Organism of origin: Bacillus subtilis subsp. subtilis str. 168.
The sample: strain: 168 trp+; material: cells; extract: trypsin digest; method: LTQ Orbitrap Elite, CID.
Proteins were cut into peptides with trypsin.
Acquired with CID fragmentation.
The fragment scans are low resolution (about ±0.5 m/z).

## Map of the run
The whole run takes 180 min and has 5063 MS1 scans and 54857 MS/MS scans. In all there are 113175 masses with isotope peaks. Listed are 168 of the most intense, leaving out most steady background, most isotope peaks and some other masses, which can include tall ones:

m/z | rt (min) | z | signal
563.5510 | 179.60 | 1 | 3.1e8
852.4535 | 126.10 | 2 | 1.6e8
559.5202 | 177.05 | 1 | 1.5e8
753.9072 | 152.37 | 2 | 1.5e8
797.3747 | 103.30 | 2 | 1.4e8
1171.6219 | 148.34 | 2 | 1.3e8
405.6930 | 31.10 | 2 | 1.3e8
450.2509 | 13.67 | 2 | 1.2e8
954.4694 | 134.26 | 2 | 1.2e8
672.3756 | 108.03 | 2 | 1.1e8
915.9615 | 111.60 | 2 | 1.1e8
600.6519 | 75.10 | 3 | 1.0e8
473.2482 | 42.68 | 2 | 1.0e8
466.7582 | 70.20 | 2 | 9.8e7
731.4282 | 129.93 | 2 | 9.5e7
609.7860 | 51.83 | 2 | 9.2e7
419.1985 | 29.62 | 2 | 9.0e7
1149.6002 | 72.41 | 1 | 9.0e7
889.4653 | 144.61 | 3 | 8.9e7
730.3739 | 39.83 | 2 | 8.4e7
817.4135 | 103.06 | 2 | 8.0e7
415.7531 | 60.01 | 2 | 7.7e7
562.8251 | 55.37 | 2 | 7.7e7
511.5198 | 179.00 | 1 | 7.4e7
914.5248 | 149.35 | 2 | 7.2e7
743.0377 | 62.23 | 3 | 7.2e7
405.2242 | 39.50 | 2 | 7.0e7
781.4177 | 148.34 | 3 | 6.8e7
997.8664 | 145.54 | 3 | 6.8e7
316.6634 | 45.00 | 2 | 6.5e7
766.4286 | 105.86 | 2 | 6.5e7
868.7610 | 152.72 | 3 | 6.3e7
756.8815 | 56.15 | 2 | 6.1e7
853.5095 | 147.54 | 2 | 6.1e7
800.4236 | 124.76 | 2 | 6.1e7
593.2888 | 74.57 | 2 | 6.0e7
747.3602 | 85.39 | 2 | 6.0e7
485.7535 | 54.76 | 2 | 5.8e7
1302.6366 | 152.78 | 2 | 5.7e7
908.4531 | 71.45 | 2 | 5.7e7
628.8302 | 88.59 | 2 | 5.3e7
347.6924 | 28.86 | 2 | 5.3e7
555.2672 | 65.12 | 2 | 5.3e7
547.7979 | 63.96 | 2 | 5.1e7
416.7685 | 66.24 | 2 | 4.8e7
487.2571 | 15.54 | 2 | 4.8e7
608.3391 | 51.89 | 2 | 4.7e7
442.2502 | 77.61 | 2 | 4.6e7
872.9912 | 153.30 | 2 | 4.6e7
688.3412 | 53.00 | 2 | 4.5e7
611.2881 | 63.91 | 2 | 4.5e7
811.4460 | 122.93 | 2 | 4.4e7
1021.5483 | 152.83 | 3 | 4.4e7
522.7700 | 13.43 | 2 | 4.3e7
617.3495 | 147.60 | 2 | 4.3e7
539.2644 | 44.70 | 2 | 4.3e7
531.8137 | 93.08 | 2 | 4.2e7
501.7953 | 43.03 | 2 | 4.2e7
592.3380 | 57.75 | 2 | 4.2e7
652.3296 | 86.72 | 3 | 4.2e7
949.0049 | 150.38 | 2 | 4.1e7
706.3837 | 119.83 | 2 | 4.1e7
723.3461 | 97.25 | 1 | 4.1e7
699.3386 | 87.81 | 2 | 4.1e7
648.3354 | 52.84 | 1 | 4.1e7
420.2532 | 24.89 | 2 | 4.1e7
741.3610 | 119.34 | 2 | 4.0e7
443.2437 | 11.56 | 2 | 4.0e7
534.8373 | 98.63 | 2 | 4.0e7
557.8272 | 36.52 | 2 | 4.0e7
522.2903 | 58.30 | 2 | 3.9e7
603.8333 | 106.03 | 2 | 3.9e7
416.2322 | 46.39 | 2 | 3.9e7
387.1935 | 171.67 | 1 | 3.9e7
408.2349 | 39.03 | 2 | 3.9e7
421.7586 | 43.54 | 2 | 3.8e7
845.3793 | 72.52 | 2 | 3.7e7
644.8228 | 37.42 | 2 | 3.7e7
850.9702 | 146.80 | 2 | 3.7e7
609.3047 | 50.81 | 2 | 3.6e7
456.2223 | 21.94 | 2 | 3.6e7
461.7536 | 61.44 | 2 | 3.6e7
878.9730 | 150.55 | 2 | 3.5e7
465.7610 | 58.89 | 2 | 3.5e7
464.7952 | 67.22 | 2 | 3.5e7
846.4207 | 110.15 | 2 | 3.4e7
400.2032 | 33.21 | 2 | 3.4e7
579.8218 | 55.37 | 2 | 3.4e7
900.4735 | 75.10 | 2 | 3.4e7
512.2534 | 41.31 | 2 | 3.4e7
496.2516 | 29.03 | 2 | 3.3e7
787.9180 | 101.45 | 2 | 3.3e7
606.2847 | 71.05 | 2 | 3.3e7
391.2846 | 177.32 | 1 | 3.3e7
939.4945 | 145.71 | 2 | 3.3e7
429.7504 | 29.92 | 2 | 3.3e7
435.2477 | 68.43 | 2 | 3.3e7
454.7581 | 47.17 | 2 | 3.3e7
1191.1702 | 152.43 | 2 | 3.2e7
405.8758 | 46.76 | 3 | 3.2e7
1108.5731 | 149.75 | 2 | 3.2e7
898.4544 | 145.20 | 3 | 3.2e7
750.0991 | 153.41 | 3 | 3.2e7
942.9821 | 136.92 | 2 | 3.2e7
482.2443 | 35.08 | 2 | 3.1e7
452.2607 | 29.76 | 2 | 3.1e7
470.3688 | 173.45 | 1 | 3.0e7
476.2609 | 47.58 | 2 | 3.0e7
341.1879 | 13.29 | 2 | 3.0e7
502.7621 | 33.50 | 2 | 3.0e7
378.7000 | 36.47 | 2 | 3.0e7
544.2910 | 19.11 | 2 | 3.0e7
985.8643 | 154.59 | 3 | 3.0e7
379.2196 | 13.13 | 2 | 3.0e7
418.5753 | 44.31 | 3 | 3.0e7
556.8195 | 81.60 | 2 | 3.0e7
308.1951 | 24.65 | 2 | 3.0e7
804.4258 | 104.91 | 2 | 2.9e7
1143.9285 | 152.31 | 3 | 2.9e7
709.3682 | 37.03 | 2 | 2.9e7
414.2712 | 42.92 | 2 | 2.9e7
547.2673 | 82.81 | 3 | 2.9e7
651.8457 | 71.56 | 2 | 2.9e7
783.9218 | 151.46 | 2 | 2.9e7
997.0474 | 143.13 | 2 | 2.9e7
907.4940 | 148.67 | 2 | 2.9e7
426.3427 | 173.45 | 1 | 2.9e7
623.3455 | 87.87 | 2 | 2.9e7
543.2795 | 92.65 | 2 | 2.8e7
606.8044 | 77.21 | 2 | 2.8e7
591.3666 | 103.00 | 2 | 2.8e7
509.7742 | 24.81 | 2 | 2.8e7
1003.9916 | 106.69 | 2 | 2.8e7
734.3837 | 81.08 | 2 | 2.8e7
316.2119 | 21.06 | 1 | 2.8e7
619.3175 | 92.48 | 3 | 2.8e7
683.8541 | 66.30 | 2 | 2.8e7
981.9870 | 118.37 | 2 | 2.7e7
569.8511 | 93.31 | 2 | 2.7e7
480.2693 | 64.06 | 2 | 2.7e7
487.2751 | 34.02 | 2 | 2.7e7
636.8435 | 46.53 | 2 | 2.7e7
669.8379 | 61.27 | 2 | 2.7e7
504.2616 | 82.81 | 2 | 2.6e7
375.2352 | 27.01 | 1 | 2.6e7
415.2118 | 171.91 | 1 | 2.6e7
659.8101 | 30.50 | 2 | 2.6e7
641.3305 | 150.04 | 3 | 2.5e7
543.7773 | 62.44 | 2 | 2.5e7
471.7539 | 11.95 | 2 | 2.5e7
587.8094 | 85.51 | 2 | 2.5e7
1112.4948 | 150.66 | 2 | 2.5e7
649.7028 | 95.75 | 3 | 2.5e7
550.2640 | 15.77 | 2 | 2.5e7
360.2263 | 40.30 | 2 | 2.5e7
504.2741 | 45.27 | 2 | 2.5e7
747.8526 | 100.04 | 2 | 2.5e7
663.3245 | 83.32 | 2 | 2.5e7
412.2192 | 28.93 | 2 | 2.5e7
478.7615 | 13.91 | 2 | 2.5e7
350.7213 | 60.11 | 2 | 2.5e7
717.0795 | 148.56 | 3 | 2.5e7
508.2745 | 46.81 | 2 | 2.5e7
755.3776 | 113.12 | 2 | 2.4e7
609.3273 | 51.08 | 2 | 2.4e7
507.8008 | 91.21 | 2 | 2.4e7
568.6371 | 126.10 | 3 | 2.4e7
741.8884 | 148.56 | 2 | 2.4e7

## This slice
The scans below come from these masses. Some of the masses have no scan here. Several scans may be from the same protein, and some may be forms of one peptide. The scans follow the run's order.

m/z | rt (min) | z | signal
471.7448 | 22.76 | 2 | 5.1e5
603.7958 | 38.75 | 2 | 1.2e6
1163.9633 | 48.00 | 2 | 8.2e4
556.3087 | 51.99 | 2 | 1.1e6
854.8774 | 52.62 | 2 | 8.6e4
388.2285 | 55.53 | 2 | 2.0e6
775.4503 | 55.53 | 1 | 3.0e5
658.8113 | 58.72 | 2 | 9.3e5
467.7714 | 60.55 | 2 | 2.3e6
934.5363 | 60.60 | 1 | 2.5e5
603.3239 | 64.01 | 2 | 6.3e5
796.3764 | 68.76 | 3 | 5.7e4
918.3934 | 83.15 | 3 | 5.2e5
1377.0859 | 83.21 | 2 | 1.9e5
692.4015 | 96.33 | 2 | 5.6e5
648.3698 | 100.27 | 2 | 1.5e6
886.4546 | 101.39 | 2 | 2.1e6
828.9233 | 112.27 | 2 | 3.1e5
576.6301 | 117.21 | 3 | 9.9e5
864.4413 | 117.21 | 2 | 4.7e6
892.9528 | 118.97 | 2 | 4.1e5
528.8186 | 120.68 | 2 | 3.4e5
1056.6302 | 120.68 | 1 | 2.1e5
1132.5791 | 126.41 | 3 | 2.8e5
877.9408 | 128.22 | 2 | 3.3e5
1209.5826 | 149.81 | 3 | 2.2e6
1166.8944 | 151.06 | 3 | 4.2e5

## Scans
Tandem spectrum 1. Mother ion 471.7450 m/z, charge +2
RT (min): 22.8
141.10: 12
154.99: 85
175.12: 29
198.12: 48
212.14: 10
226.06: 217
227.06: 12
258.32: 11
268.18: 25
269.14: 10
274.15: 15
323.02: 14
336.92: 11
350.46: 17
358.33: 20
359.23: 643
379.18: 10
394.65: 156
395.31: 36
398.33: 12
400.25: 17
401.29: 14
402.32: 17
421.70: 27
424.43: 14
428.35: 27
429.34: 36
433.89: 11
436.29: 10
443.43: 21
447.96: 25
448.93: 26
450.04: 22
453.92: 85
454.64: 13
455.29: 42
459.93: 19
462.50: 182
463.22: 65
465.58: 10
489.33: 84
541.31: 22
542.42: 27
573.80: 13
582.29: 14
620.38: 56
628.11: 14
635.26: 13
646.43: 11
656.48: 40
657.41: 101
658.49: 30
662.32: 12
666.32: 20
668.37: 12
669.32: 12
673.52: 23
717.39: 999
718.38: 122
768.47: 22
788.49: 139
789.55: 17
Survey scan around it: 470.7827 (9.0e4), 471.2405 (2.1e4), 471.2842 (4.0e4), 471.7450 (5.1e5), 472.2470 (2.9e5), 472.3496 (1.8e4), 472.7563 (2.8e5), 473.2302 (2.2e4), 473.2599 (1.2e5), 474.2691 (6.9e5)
What each peak is: y(1) = 175.12; y(4) = 489.33; y(5) = 620.38; y(6) = 717.39; y(6)++ = 359.23; y(7) = 788.49; y(7)++ = 394.65; y(8)++ = 443.43; b(2) = 154.99; b(3) = 226.06; b(6) = 541.31; b(8) = 768.47; a(3) = 198.12; p-H2O++ = 462.50; y(6) isotope = 718.38; y(7) isotope = 789.55
Best candidate: GPAPMSQVR - very strong, 99%
Source protein: Succinate dehydrogenase iron-sulfur subunit (sdhB, P08066)

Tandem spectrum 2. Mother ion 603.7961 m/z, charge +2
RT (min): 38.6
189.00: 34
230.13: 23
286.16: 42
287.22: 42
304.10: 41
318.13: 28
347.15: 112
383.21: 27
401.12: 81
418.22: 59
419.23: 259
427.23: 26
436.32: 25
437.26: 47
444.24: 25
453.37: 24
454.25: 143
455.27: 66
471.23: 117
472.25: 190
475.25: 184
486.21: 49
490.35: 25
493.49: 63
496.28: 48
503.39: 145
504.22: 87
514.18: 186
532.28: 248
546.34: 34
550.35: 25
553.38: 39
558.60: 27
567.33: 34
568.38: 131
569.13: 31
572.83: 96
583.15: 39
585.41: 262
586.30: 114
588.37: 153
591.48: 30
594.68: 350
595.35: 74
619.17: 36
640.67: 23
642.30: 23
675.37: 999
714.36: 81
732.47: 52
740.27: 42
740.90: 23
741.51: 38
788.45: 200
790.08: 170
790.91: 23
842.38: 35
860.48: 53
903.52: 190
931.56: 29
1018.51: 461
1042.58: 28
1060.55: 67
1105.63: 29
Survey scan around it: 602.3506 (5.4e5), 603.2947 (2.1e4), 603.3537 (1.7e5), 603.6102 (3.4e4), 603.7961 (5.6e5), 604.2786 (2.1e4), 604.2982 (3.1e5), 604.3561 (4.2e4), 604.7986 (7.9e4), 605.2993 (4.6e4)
What each peak is: y(3) = 347.15; y(4) = 475.25; y(5) = 588.37; y(6) = 675.37; y(7) = 788.45; y(8) = 903.52; y(9) = 1018.51; y(10) = 1105.63; y(10)++ = 553.38; b(2) = 189.00; b(3) = 304.10; b(4) = 419.23; b(5) = 532.28; b(6) = 619.17; b(7) = 732.47; b(8) = 860.48; b(9) = 931.56; b(10) = 1060.55; b(3)-H2O = 286.16; b(4)-H2O = 401.12; b(5)-H2O = 514.18; b(7)-H2O = 714.36; b(8)-H2O = 842.38; b(10)-H2O = 1042.58; p-H2O++ = 594.68
Best candidate: TSDDISIQAEK - very strong, 99%
Source protein: Dihydrolipoyl dehydrogenase (bfmBC, P54533)

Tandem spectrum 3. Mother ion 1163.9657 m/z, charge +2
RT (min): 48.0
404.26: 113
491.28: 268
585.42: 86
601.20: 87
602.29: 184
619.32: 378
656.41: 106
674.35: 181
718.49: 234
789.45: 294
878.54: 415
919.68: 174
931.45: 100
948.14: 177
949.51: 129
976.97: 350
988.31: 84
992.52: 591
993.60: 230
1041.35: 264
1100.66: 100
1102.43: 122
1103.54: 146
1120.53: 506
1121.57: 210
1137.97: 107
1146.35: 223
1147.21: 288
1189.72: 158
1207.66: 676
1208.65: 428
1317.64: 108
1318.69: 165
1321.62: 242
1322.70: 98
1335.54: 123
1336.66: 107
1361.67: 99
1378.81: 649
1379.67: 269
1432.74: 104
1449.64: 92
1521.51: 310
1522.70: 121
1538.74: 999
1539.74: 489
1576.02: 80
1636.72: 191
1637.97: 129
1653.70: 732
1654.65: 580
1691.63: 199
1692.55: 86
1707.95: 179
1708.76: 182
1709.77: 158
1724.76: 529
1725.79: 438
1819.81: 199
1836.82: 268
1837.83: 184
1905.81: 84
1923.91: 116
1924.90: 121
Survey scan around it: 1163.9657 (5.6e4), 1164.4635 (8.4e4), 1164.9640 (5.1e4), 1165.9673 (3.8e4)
What each peak is: y(3) = 404.26; y(4) = 491.28; y(5) = 619.32; y(6) = 718.49; y(7) = 878.54; y(8) = 992.52; y(10) = 1207.66; y(11) = 1321.62; y(12) = 1378.81; y(13) = 1538.74; y(14) = 1653.70; y(15) = 1724.76; y(16) = 1837.83; y(16)++ = 919.68; y(17)++ = 948.14; b(7) = 674.35; b(8) = 789.45; b(9) = 949.51; b(13) = 1335.54; b(14) = 1449.64; b(16) = 1708.76; b(17) = 1836.82; b(18) = 1923.91; y(5)-NH3 = 602.29; y(12)-NH3 = 1361.67; y(14)-NH3 = 1636.72; b(6)-H2O = 585.42; b(7)-H2O = 656.41; b(9)-H2O = 931.45; b(11)-H2O = 1102.43; b(13)-H2O = 1317.64; b(16)-NH3 = 1691.63; b(17)-NH3 = 1819.81; b(18)-H2O = 1905.81; b(11)-NH3 or y(9)-NH3 = 1103.54; b(11) or y(9) = 1120.53; y(8) isotope = 993.60; y(10) isotope = 1208.65; y(11) isotope = 1322.70; b(13) isotope = 1336.66; y(12) isotope = 1379.67; y(13) isotope = 1539.74; y(14) isotope = 1654.65; b(16)-NH3 isotope = 1692.55; b(16) isotope = 1709.77; y(15) isotope = 1725.79; b(18) isotope = 1924.90
Best candidate: MDEGGLADC(cam)GNSQNC(cam)VQSC(cam)PK - very strong, 99%
Source protein: Succinate dehydrogenase iron-sulfur subunit (sdhB, P08066)

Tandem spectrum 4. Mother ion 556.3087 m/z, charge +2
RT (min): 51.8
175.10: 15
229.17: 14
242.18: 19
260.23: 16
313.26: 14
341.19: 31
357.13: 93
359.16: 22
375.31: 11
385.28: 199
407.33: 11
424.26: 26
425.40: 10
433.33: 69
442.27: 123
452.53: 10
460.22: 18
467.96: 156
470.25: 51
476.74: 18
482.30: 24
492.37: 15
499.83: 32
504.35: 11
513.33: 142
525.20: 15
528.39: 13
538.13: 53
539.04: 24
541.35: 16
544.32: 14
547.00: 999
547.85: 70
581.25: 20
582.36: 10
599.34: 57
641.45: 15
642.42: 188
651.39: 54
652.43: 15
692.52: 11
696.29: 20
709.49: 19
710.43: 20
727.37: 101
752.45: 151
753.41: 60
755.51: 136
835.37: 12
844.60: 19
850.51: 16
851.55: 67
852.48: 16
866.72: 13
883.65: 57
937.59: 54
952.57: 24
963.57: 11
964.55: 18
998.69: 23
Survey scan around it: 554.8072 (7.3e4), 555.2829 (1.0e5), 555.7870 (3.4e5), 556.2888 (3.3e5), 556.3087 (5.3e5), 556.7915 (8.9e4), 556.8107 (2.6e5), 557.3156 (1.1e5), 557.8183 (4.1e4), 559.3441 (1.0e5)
What each peak is: y(3) = 385.28; y(4) = 513.33; y(5) = 642.42; y(6) = 755.51; y(7) = 883.65; y(8) = 998.69; y(8)++ = 499.83; b(3) = 357.13; b(4) = 470.25; b(5) = 599.34; b(6) = 727.37; b(8) = 937.59; y(7)-H2O++ = 433.33; b(5)-H2O = 581.25; y(7)++ or a(4) = 442.27; p-H2O++ = 547.00
Best candidate: IDQLEQPIR - very strong, 99%
Source protein: Succinate dehydrogenase iron-sulfur subunit (sdhB, P08066)

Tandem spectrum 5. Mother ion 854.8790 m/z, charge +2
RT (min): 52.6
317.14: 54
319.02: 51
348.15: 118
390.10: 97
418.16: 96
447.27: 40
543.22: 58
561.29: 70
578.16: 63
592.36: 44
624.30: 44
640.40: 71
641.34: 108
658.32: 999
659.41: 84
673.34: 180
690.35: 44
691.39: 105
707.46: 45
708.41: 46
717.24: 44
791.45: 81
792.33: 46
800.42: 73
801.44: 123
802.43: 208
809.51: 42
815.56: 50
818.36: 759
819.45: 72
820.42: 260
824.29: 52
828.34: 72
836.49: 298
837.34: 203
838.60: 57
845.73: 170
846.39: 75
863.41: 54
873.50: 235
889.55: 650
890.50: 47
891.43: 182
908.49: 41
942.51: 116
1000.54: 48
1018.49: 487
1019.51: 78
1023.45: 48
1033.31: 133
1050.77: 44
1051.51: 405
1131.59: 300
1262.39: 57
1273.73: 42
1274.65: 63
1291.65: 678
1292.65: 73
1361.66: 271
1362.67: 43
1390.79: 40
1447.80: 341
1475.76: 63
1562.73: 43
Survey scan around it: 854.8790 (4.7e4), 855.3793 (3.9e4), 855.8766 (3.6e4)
What each peak is: y(3) = 348.15; y(4) = 447.27; y(6) = 658.32; y(7) = 818.36; y(8) = 889.55; y(9) = 1018.49; y(10) = 1131.59; y(11) = 1291.65; y(12) = 1390.79; y(13) = 1447.80; b(4) = 418.16; b(5) = 578.16; b(6) = 691.39; b(7) = 820.42; b(8) = 891.43; b(9) = 1051.51; b(12) = 1361.66; b(13) = 1475.76; b(14) = 1562.73; y(6)-H2O = 640.40; y(6)-NH3 = 641.34; y(7)-H2O = 800.42; y(7)-NH3 = 801.44; y(9)-H2O = 1000.54; y(11)-H2O = 1273.73; y(11)-NH3 = 1274.65; b(6)-H2O = 673.34; b(7)-H2O = 802.43; b(8)-H2O = 873.50; b(9)-H2O = 1033.31; a(4) = 390.10; a(8) = 863.41; a(9) = 1023.45; p-H2O++ = 845.73; y(6) isotope = 659.41; y(7) isotope = 819.45; y(8) isotope = 890.50; y(9) isotope = 1019.51; y(11) isotope = 1292.65; b(12) isotope = 1362.67
Best candidate: TC(cam)GVC(cam)LEAC(cam)PNVNSK - very strong, 99%
Source protein: Succinate dehydrogenase iron-sulfur subunit (sdhB, P08066)

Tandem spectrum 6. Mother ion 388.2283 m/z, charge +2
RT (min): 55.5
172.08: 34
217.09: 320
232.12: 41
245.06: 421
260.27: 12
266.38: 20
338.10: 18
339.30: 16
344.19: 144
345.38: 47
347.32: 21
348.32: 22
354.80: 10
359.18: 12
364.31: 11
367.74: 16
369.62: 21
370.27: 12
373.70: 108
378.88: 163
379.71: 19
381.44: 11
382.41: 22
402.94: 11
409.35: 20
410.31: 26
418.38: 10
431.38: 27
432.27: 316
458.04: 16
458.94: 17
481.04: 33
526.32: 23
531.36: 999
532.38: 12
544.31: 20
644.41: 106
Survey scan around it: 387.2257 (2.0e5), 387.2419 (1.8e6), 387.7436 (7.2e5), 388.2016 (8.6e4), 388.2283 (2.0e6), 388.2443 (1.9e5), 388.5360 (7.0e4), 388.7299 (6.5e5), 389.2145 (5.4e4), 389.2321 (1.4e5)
What each peak is: y(2) = 232.12; y(4) = 432.27; y(5) = 531.36; y(6) = 644.41; b(2) = 245.06; b(3) = 344.19; b(4) = 431.38; b(5) = 544.31; b(5)-H2O = 526.32; a(2) = 217.09; p-H2O++ = 378.88; y(5) isotope = 532.38
Best candidate: MLVSIGR - very strong, 99%
Source protein: Dihydrolipoyl dehydrogenase (bfmBC, P54533)

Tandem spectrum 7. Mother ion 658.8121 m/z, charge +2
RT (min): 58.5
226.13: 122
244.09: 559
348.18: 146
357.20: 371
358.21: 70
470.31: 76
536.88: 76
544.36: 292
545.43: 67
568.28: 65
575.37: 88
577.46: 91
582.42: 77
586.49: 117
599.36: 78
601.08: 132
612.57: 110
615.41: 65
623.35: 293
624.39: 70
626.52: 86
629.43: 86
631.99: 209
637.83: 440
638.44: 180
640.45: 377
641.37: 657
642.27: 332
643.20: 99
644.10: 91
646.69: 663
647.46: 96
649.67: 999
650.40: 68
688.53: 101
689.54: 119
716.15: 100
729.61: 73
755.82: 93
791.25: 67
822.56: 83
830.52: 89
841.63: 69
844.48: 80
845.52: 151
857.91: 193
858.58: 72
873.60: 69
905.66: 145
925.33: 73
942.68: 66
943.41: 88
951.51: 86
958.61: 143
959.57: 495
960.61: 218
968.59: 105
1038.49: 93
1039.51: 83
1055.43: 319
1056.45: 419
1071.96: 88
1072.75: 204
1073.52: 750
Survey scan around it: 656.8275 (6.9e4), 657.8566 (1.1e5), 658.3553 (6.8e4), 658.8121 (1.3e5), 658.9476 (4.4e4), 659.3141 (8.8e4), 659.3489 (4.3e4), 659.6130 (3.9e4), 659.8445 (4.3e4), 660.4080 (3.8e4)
What each peak is: y(2) = 244.09; y(3) = 357.20; y(4) = 470.31; y(7) = 830.52; y(8) = 959.57; b(6) = 601.08; b(7) = 716.15; b(10) = 1073.52; y(2)-H2O = 226.13; b(9)-NH3 = 943.41; b(10)-H2O = 1055.43; p-H2O++ = 649.67; y(8) isotope = 960.61
Best candidate: GNGEENDMLIPK - very strong, 99%
Source protein: Dihydrolipoyl dehydrogenase (bfmBC, P54533)

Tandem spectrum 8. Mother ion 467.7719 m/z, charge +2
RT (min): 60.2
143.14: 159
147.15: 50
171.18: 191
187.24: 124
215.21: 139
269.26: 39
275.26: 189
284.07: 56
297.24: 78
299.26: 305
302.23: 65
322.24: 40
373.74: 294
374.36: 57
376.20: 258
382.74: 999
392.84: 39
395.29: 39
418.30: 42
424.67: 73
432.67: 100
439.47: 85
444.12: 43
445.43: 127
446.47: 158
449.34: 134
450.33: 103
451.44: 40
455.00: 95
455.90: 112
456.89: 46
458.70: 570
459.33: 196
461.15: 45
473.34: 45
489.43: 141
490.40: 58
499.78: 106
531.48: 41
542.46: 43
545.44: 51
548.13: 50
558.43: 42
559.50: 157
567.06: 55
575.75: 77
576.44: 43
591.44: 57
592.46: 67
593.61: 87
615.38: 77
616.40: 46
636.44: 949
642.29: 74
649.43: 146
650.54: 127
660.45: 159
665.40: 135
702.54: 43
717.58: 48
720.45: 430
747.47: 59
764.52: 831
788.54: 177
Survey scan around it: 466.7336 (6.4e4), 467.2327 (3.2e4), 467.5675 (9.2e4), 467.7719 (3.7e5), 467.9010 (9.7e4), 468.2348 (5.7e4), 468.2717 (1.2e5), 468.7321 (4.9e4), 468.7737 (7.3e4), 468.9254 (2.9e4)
What each peak is: y(1) = 147.15; y(3) = 275.26; y(4) = 376.20; y(5) = 489.43; y(6) = 636.44; y(7) = 764.52; y(7)++ = 382.74; y(8)++ = 439.47; b(2) = 171.18; b(3) = 299.26; b(4) = 446.47; b(5) = 559.50; b(6) = 660.45; b(7) = 717.58; b(8) = 788.54; y(7)-NH3 = 747.47; b(5)-NH3 = 542.46; a(2) = 143.14; a(4) = 418.30; p-H2O++ = 458.70; y(5) isotope = 490.40
Best candidate: GIQFITGAK - very strong, 99%
Source protein: Dihydrolipoyl dehydrogenase (bfmBC, P54533)

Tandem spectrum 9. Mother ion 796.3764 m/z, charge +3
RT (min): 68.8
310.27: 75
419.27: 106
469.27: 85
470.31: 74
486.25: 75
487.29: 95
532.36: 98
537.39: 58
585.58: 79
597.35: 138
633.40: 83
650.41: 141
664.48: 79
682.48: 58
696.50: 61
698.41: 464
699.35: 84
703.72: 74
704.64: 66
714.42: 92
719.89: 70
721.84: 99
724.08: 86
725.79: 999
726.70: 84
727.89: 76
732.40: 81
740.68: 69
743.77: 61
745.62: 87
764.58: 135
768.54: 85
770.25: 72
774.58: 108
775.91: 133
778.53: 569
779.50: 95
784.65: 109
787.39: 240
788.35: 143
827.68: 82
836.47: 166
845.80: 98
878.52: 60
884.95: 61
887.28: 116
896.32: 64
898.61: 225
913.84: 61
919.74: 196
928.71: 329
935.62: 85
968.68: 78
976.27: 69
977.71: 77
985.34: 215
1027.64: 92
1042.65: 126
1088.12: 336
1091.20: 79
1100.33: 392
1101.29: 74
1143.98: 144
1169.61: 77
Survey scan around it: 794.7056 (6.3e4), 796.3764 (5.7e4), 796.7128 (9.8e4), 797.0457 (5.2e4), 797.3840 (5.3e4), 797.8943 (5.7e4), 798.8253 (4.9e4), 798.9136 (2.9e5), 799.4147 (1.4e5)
Relative to scan 2, the neutral mass is about 1180.53 Da heavier. The peaks in common include that scan's b(4), b(5) and b(7). Shifted by that mass, divided by the ion's charge: that scan's y(10)++ to 1143.98 (y(21)++ here).
What each peak is: y(5) = 597.35; y(6) = 698.41; y(8) = 898.61; y(9) = 1027.64; y(12)++ = 664.48; y(14)++ = 764.58; y(16)++ = 884.95; y(17)++ = 928.71; y(18)++ = 985.34; y(20)++ = 1100.33; y(21)++ = 1143.98; b(4) = 419.27; b(5) = 532.36; b(7) = 732.40; b(14)++ = 745.62; b(16)++ = 845.80; b(17)++ = 896.32; b(18)++ = 977.71; y(17)-H2O++ = 919.74; y(18)-H2O++ = 976.27; y(20)-H2O++ = 1091.20; b(7)-H2O = 714.42; b(16)-H2O++ = 836.47; b(18)-H2O++ = 968.68; y(19)++ or b(10)-H2O = 1042.65; y(6) isotope = 699.35
Best candidate: TSDDISIQAEKDGETVTYSAEK - very strong, 99%
Source protein: Dihydrolipoyl dehydrogenase (bfmBC, P54533)

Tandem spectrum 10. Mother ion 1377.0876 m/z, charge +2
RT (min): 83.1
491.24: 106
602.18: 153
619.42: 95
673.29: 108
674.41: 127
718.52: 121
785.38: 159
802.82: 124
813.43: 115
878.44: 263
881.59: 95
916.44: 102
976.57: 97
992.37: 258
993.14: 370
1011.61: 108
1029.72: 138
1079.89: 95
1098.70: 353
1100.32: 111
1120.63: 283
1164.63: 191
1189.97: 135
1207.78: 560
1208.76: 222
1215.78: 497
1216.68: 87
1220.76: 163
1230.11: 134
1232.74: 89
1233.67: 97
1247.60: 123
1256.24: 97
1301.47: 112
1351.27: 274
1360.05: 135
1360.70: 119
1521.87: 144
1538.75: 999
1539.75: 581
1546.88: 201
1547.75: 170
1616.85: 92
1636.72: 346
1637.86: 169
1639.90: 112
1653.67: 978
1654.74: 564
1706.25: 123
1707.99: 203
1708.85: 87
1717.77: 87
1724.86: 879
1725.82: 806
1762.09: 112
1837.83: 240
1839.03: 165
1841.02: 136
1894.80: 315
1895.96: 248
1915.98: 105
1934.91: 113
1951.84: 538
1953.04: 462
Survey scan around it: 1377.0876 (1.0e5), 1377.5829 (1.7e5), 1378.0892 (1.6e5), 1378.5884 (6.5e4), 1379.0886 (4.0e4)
Relative to scan 3, the neutral mass is about 426.24 Da heavier. Recurring here: scan 3's y(6), y(7), y(8), y(10), y(13), y(14), y(15) and y(16). Shifted by that mass: that scan's b(8) to 1215.78 (b(12) here).
What each peak is: y(4) = 491.24; y(5) = 619.42; y(6) = 718.52; y(7) = 878.44; y(8) = 992.37; y(9) = 1120.63; y(10) = 1207.78; y(13) = 1538.75; y(14) = 1653.67; y(15) = 1724.86; y(16) = 1837.83; y(17) = 1894.80; y(18) = 1951.84; y(18)++ = 976.57; y(20)++ = 1098.70; y(22)++ = 1220.76; y(23)++ = 1256.24; b(6) = 673.29; b(9) = 916.44; b(10) = 1029.72; b(12) = 1215.78; b(15) = 1546.88; y(12)-H2O = 1360.70; y(14)-NH3 = 1636.72; y(18)-NH3 = 1934.91; b(10)-H2O = 1011.61; b(16)-NH3 = 1616.85; y(10) isotope = 1208.76; b(12) isotope = 1216.68; y(13) isotope = 1539.75; b(15) isotope = 1547.75; y(14)-NH3 isotope = 1637.86; y(14) isotope = 1654.74; y(15) isotope = 1725.82; y(16) isotope = 1839.03; y(17) isotope = 1895.96; y(18) isotope = 1953.04
Best candidate: LEALMDEGGLADC(cam)GNSQNC(cam)VQSC(cam)PK - very strong, 99%
Source protein: Succinate dehydrogenase iron-sulfur subunit (sdhB, P08066)

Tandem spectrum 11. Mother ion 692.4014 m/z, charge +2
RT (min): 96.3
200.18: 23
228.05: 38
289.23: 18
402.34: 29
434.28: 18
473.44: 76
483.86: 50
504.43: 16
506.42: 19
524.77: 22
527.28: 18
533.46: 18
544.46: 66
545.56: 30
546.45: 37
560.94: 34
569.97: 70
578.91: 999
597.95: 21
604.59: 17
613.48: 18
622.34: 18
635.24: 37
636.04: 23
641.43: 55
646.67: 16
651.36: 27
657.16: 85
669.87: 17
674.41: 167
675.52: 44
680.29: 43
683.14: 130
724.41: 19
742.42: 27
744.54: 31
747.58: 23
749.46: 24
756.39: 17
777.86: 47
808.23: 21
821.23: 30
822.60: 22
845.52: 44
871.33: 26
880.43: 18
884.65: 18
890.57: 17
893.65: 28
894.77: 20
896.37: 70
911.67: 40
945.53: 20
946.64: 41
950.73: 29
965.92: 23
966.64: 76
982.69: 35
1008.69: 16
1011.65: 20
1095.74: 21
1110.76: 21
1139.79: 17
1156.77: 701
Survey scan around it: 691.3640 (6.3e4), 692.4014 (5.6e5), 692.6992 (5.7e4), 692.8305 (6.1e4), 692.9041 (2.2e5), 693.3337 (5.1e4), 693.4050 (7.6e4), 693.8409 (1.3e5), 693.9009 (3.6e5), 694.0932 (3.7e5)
What each peak is: y(2) = 289.23; y(3) = 402.34; y(4) = 473.44; y(5) = 544.46; y(7) = 744.54; y(8) = 845.52; y(9) = 946.64; y(11) = 1156.77; y(11)++ = 578.91; b(9) = 911.67; b(10) = 982.69; b(11) = 1095.74; b(8)-H2O = 822.60; b(9)-H2O = 893.65; a(2) = 200.18; p-H2O++ = 683.14; y(5) isotope = 545.56; b(9)-H2O isotope = 894.77
Best candidate: (cam)-GIPLTTSIAALNR - strong, 85%
Source protein: Succinate dehydrogenase iron-sulfur subunit (sdhB, P08066)

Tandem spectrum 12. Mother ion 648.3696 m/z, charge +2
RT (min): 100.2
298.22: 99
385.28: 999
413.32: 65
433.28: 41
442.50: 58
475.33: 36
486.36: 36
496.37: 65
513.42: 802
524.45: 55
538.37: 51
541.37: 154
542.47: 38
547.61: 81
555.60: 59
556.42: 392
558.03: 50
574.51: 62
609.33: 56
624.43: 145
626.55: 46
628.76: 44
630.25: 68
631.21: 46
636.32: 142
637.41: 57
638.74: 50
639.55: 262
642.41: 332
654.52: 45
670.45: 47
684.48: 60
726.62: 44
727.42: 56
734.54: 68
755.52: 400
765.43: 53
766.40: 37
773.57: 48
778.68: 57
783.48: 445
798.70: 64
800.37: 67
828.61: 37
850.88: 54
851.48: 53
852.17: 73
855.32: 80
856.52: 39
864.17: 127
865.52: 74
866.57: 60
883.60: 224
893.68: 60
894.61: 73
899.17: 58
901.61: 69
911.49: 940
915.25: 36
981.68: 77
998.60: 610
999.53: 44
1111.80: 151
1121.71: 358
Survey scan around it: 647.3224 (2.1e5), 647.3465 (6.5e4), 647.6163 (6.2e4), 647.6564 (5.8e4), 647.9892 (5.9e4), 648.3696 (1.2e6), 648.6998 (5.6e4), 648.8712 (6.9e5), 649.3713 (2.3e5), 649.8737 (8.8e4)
Relative to scan 4, this peptide measures about 184.12 Da heavier. The peaks in common include scan 4's y(3), y(4), y(5), y(6), y(7) and y(8). Moved by the same mass: scan 4's b(3) to 541.37 (b(5) here), b(4) to 654.52 (b(6) here), b(5) to 783.48 (b(7) here), b(6) to 911.49 (b(8) here), b(8) to 1121.71 (b(10) here).
What each peak is: y(3) = 385.28; y(4) = 513.42; y(5) = 642.41; y(6) = 755.52; y(7) = 883.60; y(8) = 998.60; y(9) = 1111.80; y(9)++ = 556.42; b(3) = 298.22; b(4) = 413.32; b(5) = 541.37; b(6) = 654.52; b(7) = 783.48; b(8) = 911.49; b(10) = 1121.71; y(4)-NH3 = 496.37; y(5)-H2O = 624.43; y(7)-H2O = 865.52; y(9)-H2O++ = 547.61; b(6)-H2O = 636.32; b(7)-H2O = 765.43; b(8)-NH3 = 894.61; p-H2O++ = 639.55; b(5) isotope = 542.47; y(8) isotope = 999.53
Best candidate: ALIDQLEQPIR - very strong, 99%
Source protein: Succinate dehydrogenase iron-sulfur subunit (sdhB, P08066)

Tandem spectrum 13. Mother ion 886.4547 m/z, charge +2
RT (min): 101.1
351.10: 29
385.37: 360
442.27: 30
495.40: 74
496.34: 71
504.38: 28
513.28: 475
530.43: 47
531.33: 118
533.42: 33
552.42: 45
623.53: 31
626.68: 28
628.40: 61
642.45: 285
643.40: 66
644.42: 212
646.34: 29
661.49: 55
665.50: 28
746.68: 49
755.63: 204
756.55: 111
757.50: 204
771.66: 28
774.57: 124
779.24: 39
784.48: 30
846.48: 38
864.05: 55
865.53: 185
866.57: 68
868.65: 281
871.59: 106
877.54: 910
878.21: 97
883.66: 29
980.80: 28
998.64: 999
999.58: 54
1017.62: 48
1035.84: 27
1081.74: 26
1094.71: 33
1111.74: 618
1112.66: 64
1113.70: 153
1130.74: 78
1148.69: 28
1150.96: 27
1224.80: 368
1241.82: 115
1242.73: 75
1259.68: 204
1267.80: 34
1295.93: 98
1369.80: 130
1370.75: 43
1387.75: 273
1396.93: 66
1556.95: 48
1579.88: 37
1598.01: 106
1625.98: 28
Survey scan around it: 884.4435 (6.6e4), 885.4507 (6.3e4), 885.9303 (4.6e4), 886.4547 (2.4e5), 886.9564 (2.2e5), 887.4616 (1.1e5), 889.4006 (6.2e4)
Against scan 12, the neutral mass is about 476.17 Da heavier. The peaks in common include scan 12's y(3), y(4), y(5), y(6), y(7), y(8) and y(9). Moved by the same mass: that scan's b(3) to 774.57 (b(7) here), b(5) to 1017.62 (b(9) here), b(6) to 1130.74 (b(10) here), b(7) to 1259.68 (b(11) here), b(8) to 1387.75 (b(12) here).
What each peak is: y(3) = 385.37; y(4) = 513.28; y(5) = 642.45; y(6) = 755.63; y(7) = 883.66; y(7)++ = 442.27; y(8) = 998.64; y(9) = 1111.74; y(10) = 1224.80; y(11) = 1295.93; y(12) = 1396.93; y(13) = 1556.95; y(13)++ = 779.24; b(6) = 661.49; b(7) = 774.57; b(9) = 1017.62; b(10) = 1130.74; b(11) = 1259.68; b(12) = 1387.75; b(14) = 1598.01; y(4)-H2O = 495.40; y(7)-H2O = 865.53; y(9)-NH3 = 1094.71; y(14)-H2O = 1625.98; b(5)-H2O = 530.43; b(5)-NH3 = 531.33; b(6)-NH3 = 644.42; b(7)-NH3 = 757.50; b(8)-H2O = 871.59; b(10)-NH3 = 1113.70; b(11)-H2O = 1241.82; b(12)-H2O = 1369.80; b(14)-H2O = 1579.88; p-H2O++ = 877.54; y(6) isotope = 756.55
Best candidate: QSC(cam)TALIDQLEQPIR - very strong, 99%
Source protein: Succinate dehydrogenase iron-sulfur subunit (sdhB, P08066)

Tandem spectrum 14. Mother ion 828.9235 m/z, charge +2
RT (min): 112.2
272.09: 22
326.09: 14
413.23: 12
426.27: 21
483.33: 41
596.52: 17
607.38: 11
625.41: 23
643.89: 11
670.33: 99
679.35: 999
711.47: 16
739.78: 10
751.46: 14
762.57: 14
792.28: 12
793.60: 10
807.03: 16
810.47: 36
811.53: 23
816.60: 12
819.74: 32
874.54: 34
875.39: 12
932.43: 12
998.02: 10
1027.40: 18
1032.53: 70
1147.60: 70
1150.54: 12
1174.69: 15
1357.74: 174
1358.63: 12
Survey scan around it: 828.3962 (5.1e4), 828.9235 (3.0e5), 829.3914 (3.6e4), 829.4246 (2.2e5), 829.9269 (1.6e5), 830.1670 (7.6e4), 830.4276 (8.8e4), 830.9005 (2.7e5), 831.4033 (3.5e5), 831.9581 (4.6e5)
What each peak is: y(4) = 426.27; y(5) = 483.33; y(8) = 874.54; y(10) = 1032.53; y(11) = 1147.60; y(13) = 1357.74; y(13)++ = 679.35; b(5) = 625.41; b(10) = 1174.69; y(13)-H2O++ = 670.33; b(5)-H2O = 607.38; y(8) isotope = 875.39; y(13) isotope = 1358.63
Best candidate: WIPIDGTYDLGPGPR - very strong, 99%
Source protein: Succinate dehydrogenase iron-sulfur subunit (sdhB, P08066)

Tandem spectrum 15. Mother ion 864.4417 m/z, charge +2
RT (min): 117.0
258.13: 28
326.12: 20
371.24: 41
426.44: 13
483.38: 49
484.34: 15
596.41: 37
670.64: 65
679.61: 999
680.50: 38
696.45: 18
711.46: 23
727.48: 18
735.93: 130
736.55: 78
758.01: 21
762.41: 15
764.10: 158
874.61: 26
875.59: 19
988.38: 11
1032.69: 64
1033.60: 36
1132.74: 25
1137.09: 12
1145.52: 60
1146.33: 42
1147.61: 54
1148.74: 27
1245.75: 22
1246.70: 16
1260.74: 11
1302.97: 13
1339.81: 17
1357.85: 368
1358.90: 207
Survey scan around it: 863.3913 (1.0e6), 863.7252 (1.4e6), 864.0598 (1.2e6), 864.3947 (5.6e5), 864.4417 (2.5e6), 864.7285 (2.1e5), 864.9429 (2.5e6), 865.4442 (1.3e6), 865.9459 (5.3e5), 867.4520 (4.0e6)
Compared with scan 14, the neutral mass is about 71.04 Da heavier. The peaks in common include that scan's y(4), y(5), y(8), y(10), y(11), y(13) and y(13)++. Moved by the same mass: that scan's b(5) to 696.45 (b(6) here), b(10) to 1245.75 (b(11) here).
What each peak is: y(4) = 426.44; y(5) = 483.38; y(6) = 596.41; y(7) = 711.46; y(8) = 874.61; y(10) = 1032.69; y(11) = 1147.61; y(13) = 1357.85; y(13)++ = 679.61; y(14)++ = 735.93; b(2) = 258.13; b(3) = 371.24; b(6) = 696.45; b(10) = 1132.74; b(11) = 1245.75; y(13)-H2O = 1339.81; y(13)-H2O++ = 670.64; y(5) isotope = 484.34; y(8) isotope = 875.59; y(10) isotope = 1033.60; y(11) isotope = 1148.74; b(11) isotope = 1246.70; y(13) isotope = 1358.90
Best candidate: AWIPIDGTYDLGPGPR - very strong, 99%
Source protein: Succinate dehydrogenase iron-sulfur subunit (sdhB, P08066)

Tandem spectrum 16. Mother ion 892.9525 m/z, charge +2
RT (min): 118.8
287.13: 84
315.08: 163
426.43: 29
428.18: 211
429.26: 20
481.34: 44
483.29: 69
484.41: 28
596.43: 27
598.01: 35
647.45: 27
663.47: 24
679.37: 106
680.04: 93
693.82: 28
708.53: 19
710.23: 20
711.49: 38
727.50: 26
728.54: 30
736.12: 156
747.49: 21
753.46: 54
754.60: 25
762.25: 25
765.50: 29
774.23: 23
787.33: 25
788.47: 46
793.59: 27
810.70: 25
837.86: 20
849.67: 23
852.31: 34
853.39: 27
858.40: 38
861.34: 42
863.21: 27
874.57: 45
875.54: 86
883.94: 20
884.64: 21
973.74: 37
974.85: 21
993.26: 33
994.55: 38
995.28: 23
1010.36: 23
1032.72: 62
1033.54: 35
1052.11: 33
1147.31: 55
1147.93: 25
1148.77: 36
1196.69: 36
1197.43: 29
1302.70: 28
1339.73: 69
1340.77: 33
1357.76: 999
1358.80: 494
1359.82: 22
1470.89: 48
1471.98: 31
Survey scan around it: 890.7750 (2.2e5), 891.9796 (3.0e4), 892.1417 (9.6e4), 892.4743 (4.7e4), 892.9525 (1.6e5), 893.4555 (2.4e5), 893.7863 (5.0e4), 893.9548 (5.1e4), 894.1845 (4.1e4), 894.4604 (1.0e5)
Relative to scan 15, the neutral mass is about 57.02 Da heavier. The peaks in common include that scan's y(5), y(6), y(7), y(8), y(10), y(13), y(13)++ and y(14)++. Shifted by that mass: scan 15's b(2) to 315.08, b(3) to 428.18, b(6) to 753.46, b(11) to 1302.70.
What each peak is: y(4) = 426.43; y(5) = 483.29; y(6) = 596.43; y(7) = 711.49; y(8) = 874.57; y(10) = 1032.72; y(13) = 1357.76; y(13)++ = 679.37; y(14) = 1470.89; y(14)++ = 736.12; b(2) = 315.08; b(3) = 428.18; b(6) = 753.46; b(11) = 1302.70; y(13)-H2O = 1339.73; a(2) = 287.13; b(3) isotope = 429.26; y(5) isotope = 484.41; b(6) isotope = 754.60; y(10) isotope = 1033.54; y(13) isotope = 1358.80; y(14) isotope = 1471.98
Best candidate: (cam)-AWIPIDGTYDLGPGPR - moderate, 70%
Source protein: Succinate dehydrogenase iron-sulfur subunit (sdhB, P08066), if the peptide is right

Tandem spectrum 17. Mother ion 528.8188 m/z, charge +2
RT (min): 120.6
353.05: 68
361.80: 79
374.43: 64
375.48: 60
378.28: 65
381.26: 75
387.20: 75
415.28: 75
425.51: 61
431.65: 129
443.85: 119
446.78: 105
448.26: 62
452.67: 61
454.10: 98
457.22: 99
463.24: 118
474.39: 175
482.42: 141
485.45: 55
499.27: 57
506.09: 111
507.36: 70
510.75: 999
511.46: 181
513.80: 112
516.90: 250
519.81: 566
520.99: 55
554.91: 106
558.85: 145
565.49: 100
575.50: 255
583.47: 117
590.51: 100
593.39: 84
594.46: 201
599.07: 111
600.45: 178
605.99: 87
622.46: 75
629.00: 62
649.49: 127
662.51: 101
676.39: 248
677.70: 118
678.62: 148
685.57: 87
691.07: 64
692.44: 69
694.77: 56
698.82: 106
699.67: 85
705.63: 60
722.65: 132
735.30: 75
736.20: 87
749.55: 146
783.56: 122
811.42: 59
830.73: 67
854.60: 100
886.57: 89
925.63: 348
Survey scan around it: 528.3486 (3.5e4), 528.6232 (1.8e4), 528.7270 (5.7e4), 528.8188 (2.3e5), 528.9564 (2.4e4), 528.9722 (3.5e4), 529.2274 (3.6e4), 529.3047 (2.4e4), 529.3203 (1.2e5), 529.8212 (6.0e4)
What each peak is: y(5) = 474.39; y(6) = 575.50; y(7) = 676.39; y(9) = 886.57; b(4) = 381.26; b(5) = 482.42; b(6) = 583.47; b(8) = 783.56; b(9) = 854.60; b(10) = 925.63; b(6)-H2O = 565.49; p-H2O++ = 519.81
Best candidate: GIPLTTSIAAL - very strong, 99%
Source protein: Succinate dehydrogenase iron-sulfur subunit (sdhB, P08066)

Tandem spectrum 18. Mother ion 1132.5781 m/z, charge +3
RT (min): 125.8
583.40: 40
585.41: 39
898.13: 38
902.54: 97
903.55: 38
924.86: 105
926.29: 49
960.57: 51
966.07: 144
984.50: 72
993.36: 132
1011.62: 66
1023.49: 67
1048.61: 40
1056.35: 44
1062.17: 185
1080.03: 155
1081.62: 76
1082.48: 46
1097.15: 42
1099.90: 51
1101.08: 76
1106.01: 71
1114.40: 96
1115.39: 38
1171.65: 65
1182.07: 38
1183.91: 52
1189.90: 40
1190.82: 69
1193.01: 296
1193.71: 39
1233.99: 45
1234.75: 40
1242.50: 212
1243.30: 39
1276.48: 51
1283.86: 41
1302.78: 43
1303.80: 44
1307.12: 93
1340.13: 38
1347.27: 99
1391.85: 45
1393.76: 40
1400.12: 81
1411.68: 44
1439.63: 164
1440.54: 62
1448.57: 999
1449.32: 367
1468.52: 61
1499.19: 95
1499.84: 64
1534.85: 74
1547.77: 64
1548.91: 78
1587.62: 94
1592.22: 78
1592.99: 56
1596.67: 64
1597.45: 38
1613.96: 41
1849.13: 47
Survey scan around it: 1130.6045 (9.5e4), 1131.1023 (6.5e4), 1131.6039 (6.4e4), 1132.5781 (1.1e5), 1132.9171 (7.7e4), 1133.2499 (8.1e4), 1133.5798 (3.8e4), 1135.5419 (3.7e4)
What each peak is: y(10) = 902.54; y(14) = 1302.78; y(17) = 1613.96; y(19)++ = 924.86; y(24)++ = 1193.01; y(25)++ = 1242.50; y(26)++ = 1307.12; y(27)++ = 1400.12; y(28)++ = 1448.57; y(29)++ = 1499.19; y(30)++ = 1534.85; y(31)++ = 1592.22; y(31)+++ = 1062.17; b(9) = 1011.62; b(14) = 1548.91; b(28)++ = 1468.52; y(28)-H2O++ = 1439.63; b(13)-H2O = 1393.76; y(20)++ or b(9)-H2O = 993.36; y(10) isotope = 903.55; y(14) isotope = 1303.80
Best candidate: VLDATPWEVGQ(deam)TIHPHPTLSEAIGEAALAADGK - moderate, 70%
Source protein: Dihydrolipoyl dehydrogenase (bfmBC, P54533), if the peptide is right

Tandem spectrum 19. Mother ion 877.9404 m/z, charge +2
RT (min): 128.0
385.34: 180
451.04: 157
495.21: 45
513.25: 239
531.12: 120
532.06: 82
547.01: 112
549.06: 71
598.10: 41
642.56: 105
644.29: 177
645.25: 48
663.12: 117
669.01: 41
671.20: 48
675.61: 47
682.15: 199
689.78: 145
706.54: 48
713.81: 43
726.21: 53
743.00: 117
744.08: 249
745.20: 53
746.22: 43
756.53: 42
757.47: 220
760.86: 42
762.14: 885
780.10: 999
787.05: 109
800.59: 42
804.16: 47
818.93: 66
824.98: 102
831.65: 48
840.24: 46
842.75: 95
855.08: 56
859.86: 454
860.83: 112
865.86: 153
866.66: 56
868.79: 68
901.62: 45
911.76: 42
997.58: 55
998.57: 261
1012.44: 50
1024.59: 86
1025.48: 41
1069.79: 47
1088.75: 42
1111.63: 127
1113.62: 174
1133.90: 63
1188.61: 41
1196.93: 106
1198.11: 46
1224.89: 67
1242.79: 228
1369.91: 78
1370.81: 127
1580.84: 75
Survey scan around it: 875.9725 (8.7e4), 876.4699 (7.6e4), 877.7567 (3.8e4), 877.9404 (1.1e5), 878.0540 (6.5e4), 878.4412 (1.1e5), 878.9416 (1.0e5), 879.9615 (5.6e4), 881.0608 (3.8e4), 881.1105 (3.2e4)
Compared with scan 13, this peptide measures about 17.03 Da lighter. Recurring here: that scan's y(3), y(5), y(8), y(9) and y(10). Moved by the same mass: that scan's b(6) to 644.29, b(7) to 757.47, b(10) to 1113.62, b(11) to 1242.79, b(12) to 1370.81.
What each peak is: y(3) = 385.34; y(5) = 642.56; y(8) = 998.57; y(9) = 1111.63; y(10) = 1224.89; b(5) = 531.12; b(6) = 644.29; b(7) = 757.47; b(10) = 1113.62; b(11) = 1242.79; b(12) = 1370.81; b(14) = 1580.84; b(5)-H2O or y(4) = 513.25; b(6) isotope = 645.25
Best candidate: (pyro)-QSC(cam)TALIDQLEQPIR - very strong, 99%
Source protein: Succinate dehydrogenase iron-sulfur subunit (sdhB, P08066)

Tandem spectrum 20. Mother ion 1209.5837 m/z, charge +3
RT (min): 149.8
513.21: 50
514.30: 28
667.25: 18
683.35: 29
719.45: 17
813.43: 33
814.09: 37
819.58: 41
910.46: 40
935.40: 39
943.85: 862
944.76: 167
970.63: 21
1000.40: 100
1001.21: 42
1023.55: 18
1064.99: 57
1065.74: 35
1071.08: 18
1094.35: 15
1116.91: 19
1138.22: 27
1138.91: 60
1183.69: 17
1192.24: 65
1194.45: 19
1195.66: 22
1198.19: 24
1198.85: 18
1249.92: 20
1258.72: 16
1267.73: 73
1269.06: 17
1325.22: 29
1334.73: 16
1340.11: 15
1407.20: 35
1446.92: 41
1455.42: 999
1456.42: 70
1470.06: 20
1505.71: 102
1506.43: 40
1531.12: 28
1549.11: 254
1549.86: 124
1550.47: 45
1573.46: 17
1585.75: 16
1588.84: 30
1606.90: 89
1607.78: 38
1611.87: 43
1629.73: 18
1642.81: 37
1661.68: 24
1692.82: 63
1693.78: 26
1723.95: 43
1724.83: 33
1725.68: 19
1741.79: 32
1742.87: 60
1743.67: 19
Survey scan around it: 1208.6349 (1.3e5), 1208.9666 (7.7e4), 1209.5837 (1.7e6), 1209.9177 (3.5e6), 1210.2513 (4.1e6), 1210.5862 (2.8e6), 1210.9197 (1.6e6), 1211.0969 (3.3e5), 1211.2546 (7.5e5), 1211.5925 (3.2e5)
What each peak is: y(7) = 819.58; y(14)++ = 813.43; y(16)++ = 943.85; y(17)++ = 1000.40; y(19)++ = 1138.22; y(25)++ = 1505.71; y(26)++ = 1549.11; b(15) = 1741.79; b(5)-H2O = 513.21
Best candidate: QDTADSTPYDEEFEIPYRPNLNVISALMEIR - strong, 90%
Source protein: Succinate dehydrogenase iron-sulfur subunit (sdhB, P08066)

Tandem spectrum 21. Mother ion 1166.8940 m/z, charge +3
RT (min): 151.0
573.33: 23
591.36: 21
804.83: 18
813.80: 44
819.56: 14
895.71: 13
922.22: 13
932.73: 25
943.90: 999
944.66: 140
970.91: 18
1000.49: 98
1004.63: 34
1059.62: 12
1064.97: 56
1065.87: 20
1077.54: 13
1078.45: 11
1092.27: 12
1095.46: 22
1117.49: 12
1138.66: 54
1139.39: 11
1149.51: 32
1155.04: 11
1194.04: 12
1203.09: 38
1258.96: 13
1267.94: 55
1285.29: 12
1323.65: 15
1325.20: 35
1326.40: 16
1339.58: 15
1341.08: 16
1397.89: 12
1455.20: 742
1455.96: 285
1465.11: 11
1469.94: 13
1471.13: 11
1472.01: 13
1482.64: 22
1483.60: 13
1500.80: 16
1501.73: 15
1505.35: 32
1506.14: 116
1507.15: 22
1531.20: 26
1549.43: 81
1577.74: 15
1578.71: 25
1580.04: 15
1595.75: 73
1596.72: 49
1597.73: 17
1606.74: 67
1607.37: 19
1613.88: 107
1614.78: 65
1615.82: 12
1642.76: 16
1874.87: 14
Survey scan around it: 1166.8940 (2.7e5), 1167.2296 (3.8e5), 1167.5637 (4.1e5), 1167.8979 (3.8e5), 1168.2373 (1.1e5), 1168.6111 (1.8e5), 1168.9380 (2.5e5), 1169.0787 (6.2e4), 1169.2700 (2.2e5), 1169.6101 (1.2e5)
Compared with scan 20, this peptide measures about 128.07 Da lighter. The peaks in common include that scan's y(14)++, y(16)++, y(17)++ and y(25)++. Shifted by that mass: scan 20's b(15) to 1613.88 (b(14) here).
What each peak is: y(8) = 932.73; y(14)++ = 813.80; y(16)++ = 943.90; y(17)++ = 1000.49; y(18)++ = 1064.97; y(20)++ = 1203.09; y(24)++ = 1455.20; y(25)++ = 1505.35; b(6) = 591.36; b(10) = 1095.46; b(14) = 1613.88; b(13)-H2O = 1482.64; b(14)-H2O = 1595.75; b(13)-H2O isotope = 1483.60; b(14)-H2O isotope = 1596.72; b(14) isotope = 1614.78
Best candidate: DTADSTPYDEEFEIPYRPNLNVISALMEIR - strong, 90%
Source protein: Succinate dehydrogenase iron-sulfur subunit (sdhB, P08066)

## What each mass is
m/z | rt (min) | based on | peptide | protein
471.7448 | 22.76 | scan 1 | GPAPMSQVR | sdhB
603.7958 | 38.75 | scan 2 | TSDDISIQAEK | bfmBC
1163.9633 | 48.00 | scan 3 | MDEGGLADC(cam)GNSQNC(cam)VQSC(cam)PK | sdhB
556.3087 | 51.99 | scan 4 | IDQLEQPIR | sdhB
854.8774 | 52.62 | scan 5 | TC(cam)GVC(cam)LEAC(cam)PNVNSK | sdhB
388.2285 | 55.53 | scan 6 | MLVSIGR | bfmBC
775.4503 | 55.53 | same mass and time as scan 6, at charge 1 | MLVSIGR | bfmBC
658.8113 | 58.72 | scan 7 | GNGEENDMLIPK | bfmBC
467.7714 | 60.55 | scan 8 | GIQFITGAK | bfmBC
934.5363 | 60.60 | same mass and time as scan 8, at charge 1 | GIQFITGAK | bfmBC
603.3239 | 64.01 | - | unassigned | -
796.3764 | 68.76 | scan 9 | TSDDISIQAEKDGETVTYSAEK | bfmBC
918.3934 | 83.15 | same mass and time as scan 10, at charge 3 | LEALMDEGGLADC(cam)GNSQNC(cam)VQSC(cam)PK | sdhB
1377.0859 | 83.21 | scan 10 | LEALMDEGGLADC(cam)GNSQNC(cam)VQSC(cam)PK | sdhB
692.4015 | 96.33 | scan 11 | (cam)-GIPLTTSIAALNR | sdhB
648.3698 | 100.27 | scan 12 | ALIDQLEQPIR | sdhB
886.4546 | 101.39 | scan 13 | QSC(cam)TALIDQLEQPIR | sdhB
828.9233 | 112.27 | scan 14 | WIPIDGTYDLGPGPR | sdhB
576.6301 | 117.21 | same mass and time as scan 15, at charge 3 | AWIPIDGTYDLGPGPR | sdhB
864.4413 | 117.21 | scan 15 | AWIPIDGTYDLGPGPR | sdhB
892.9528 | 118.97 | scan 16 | (cam)-AWIPIDGTYDLGPGPR (uncertain) | sdhB, if the peptide is right
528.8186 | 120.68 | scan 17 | GIPLTTSIAAL | sdhB
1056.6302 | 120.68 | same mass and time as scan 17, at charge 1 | GIPLTTSIAAL | sdhB
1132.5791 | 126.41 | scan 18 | VLDATPWEVGQ(deam)TIHPHPTLSEAIGEAALAADGK (uncertain) | bfmBC, if the peptide is right
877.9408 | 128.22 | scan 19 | (pyro)-QSC(cam)TALIDQLEQPIR | sdhB
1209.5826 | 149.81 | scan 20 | QDTADSTPYDEEFEIPYRPNLNVISALMEIR | sdhB
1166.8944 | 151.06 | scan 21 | DTADSTPYDEEFEIPYRPNLNVISALMEIR | sdhB

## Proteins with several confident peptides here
- Scans 1, 3, 4, 5, 10, 11, 12, 13, 14, 15, 17, 19, 20 and 21: 13 peptides of Succinate dehydrogenase iron-sulfur subunit (sdhB, P08066). These scans cover residues 14-44, 82-96, 125-140, 157-171, 176-184 and 200-237 of its 253 residues. Scan 16 may belong here too.
- Scans 2, 6, 7, 8 and 9: 5 peptides of Dihydrolipoyl dehydrogenase (bfmBC, P54533). These scans cover residues 134-145, 236-244 and 253-281 of its 474 residues. Scan 18 may belong here too.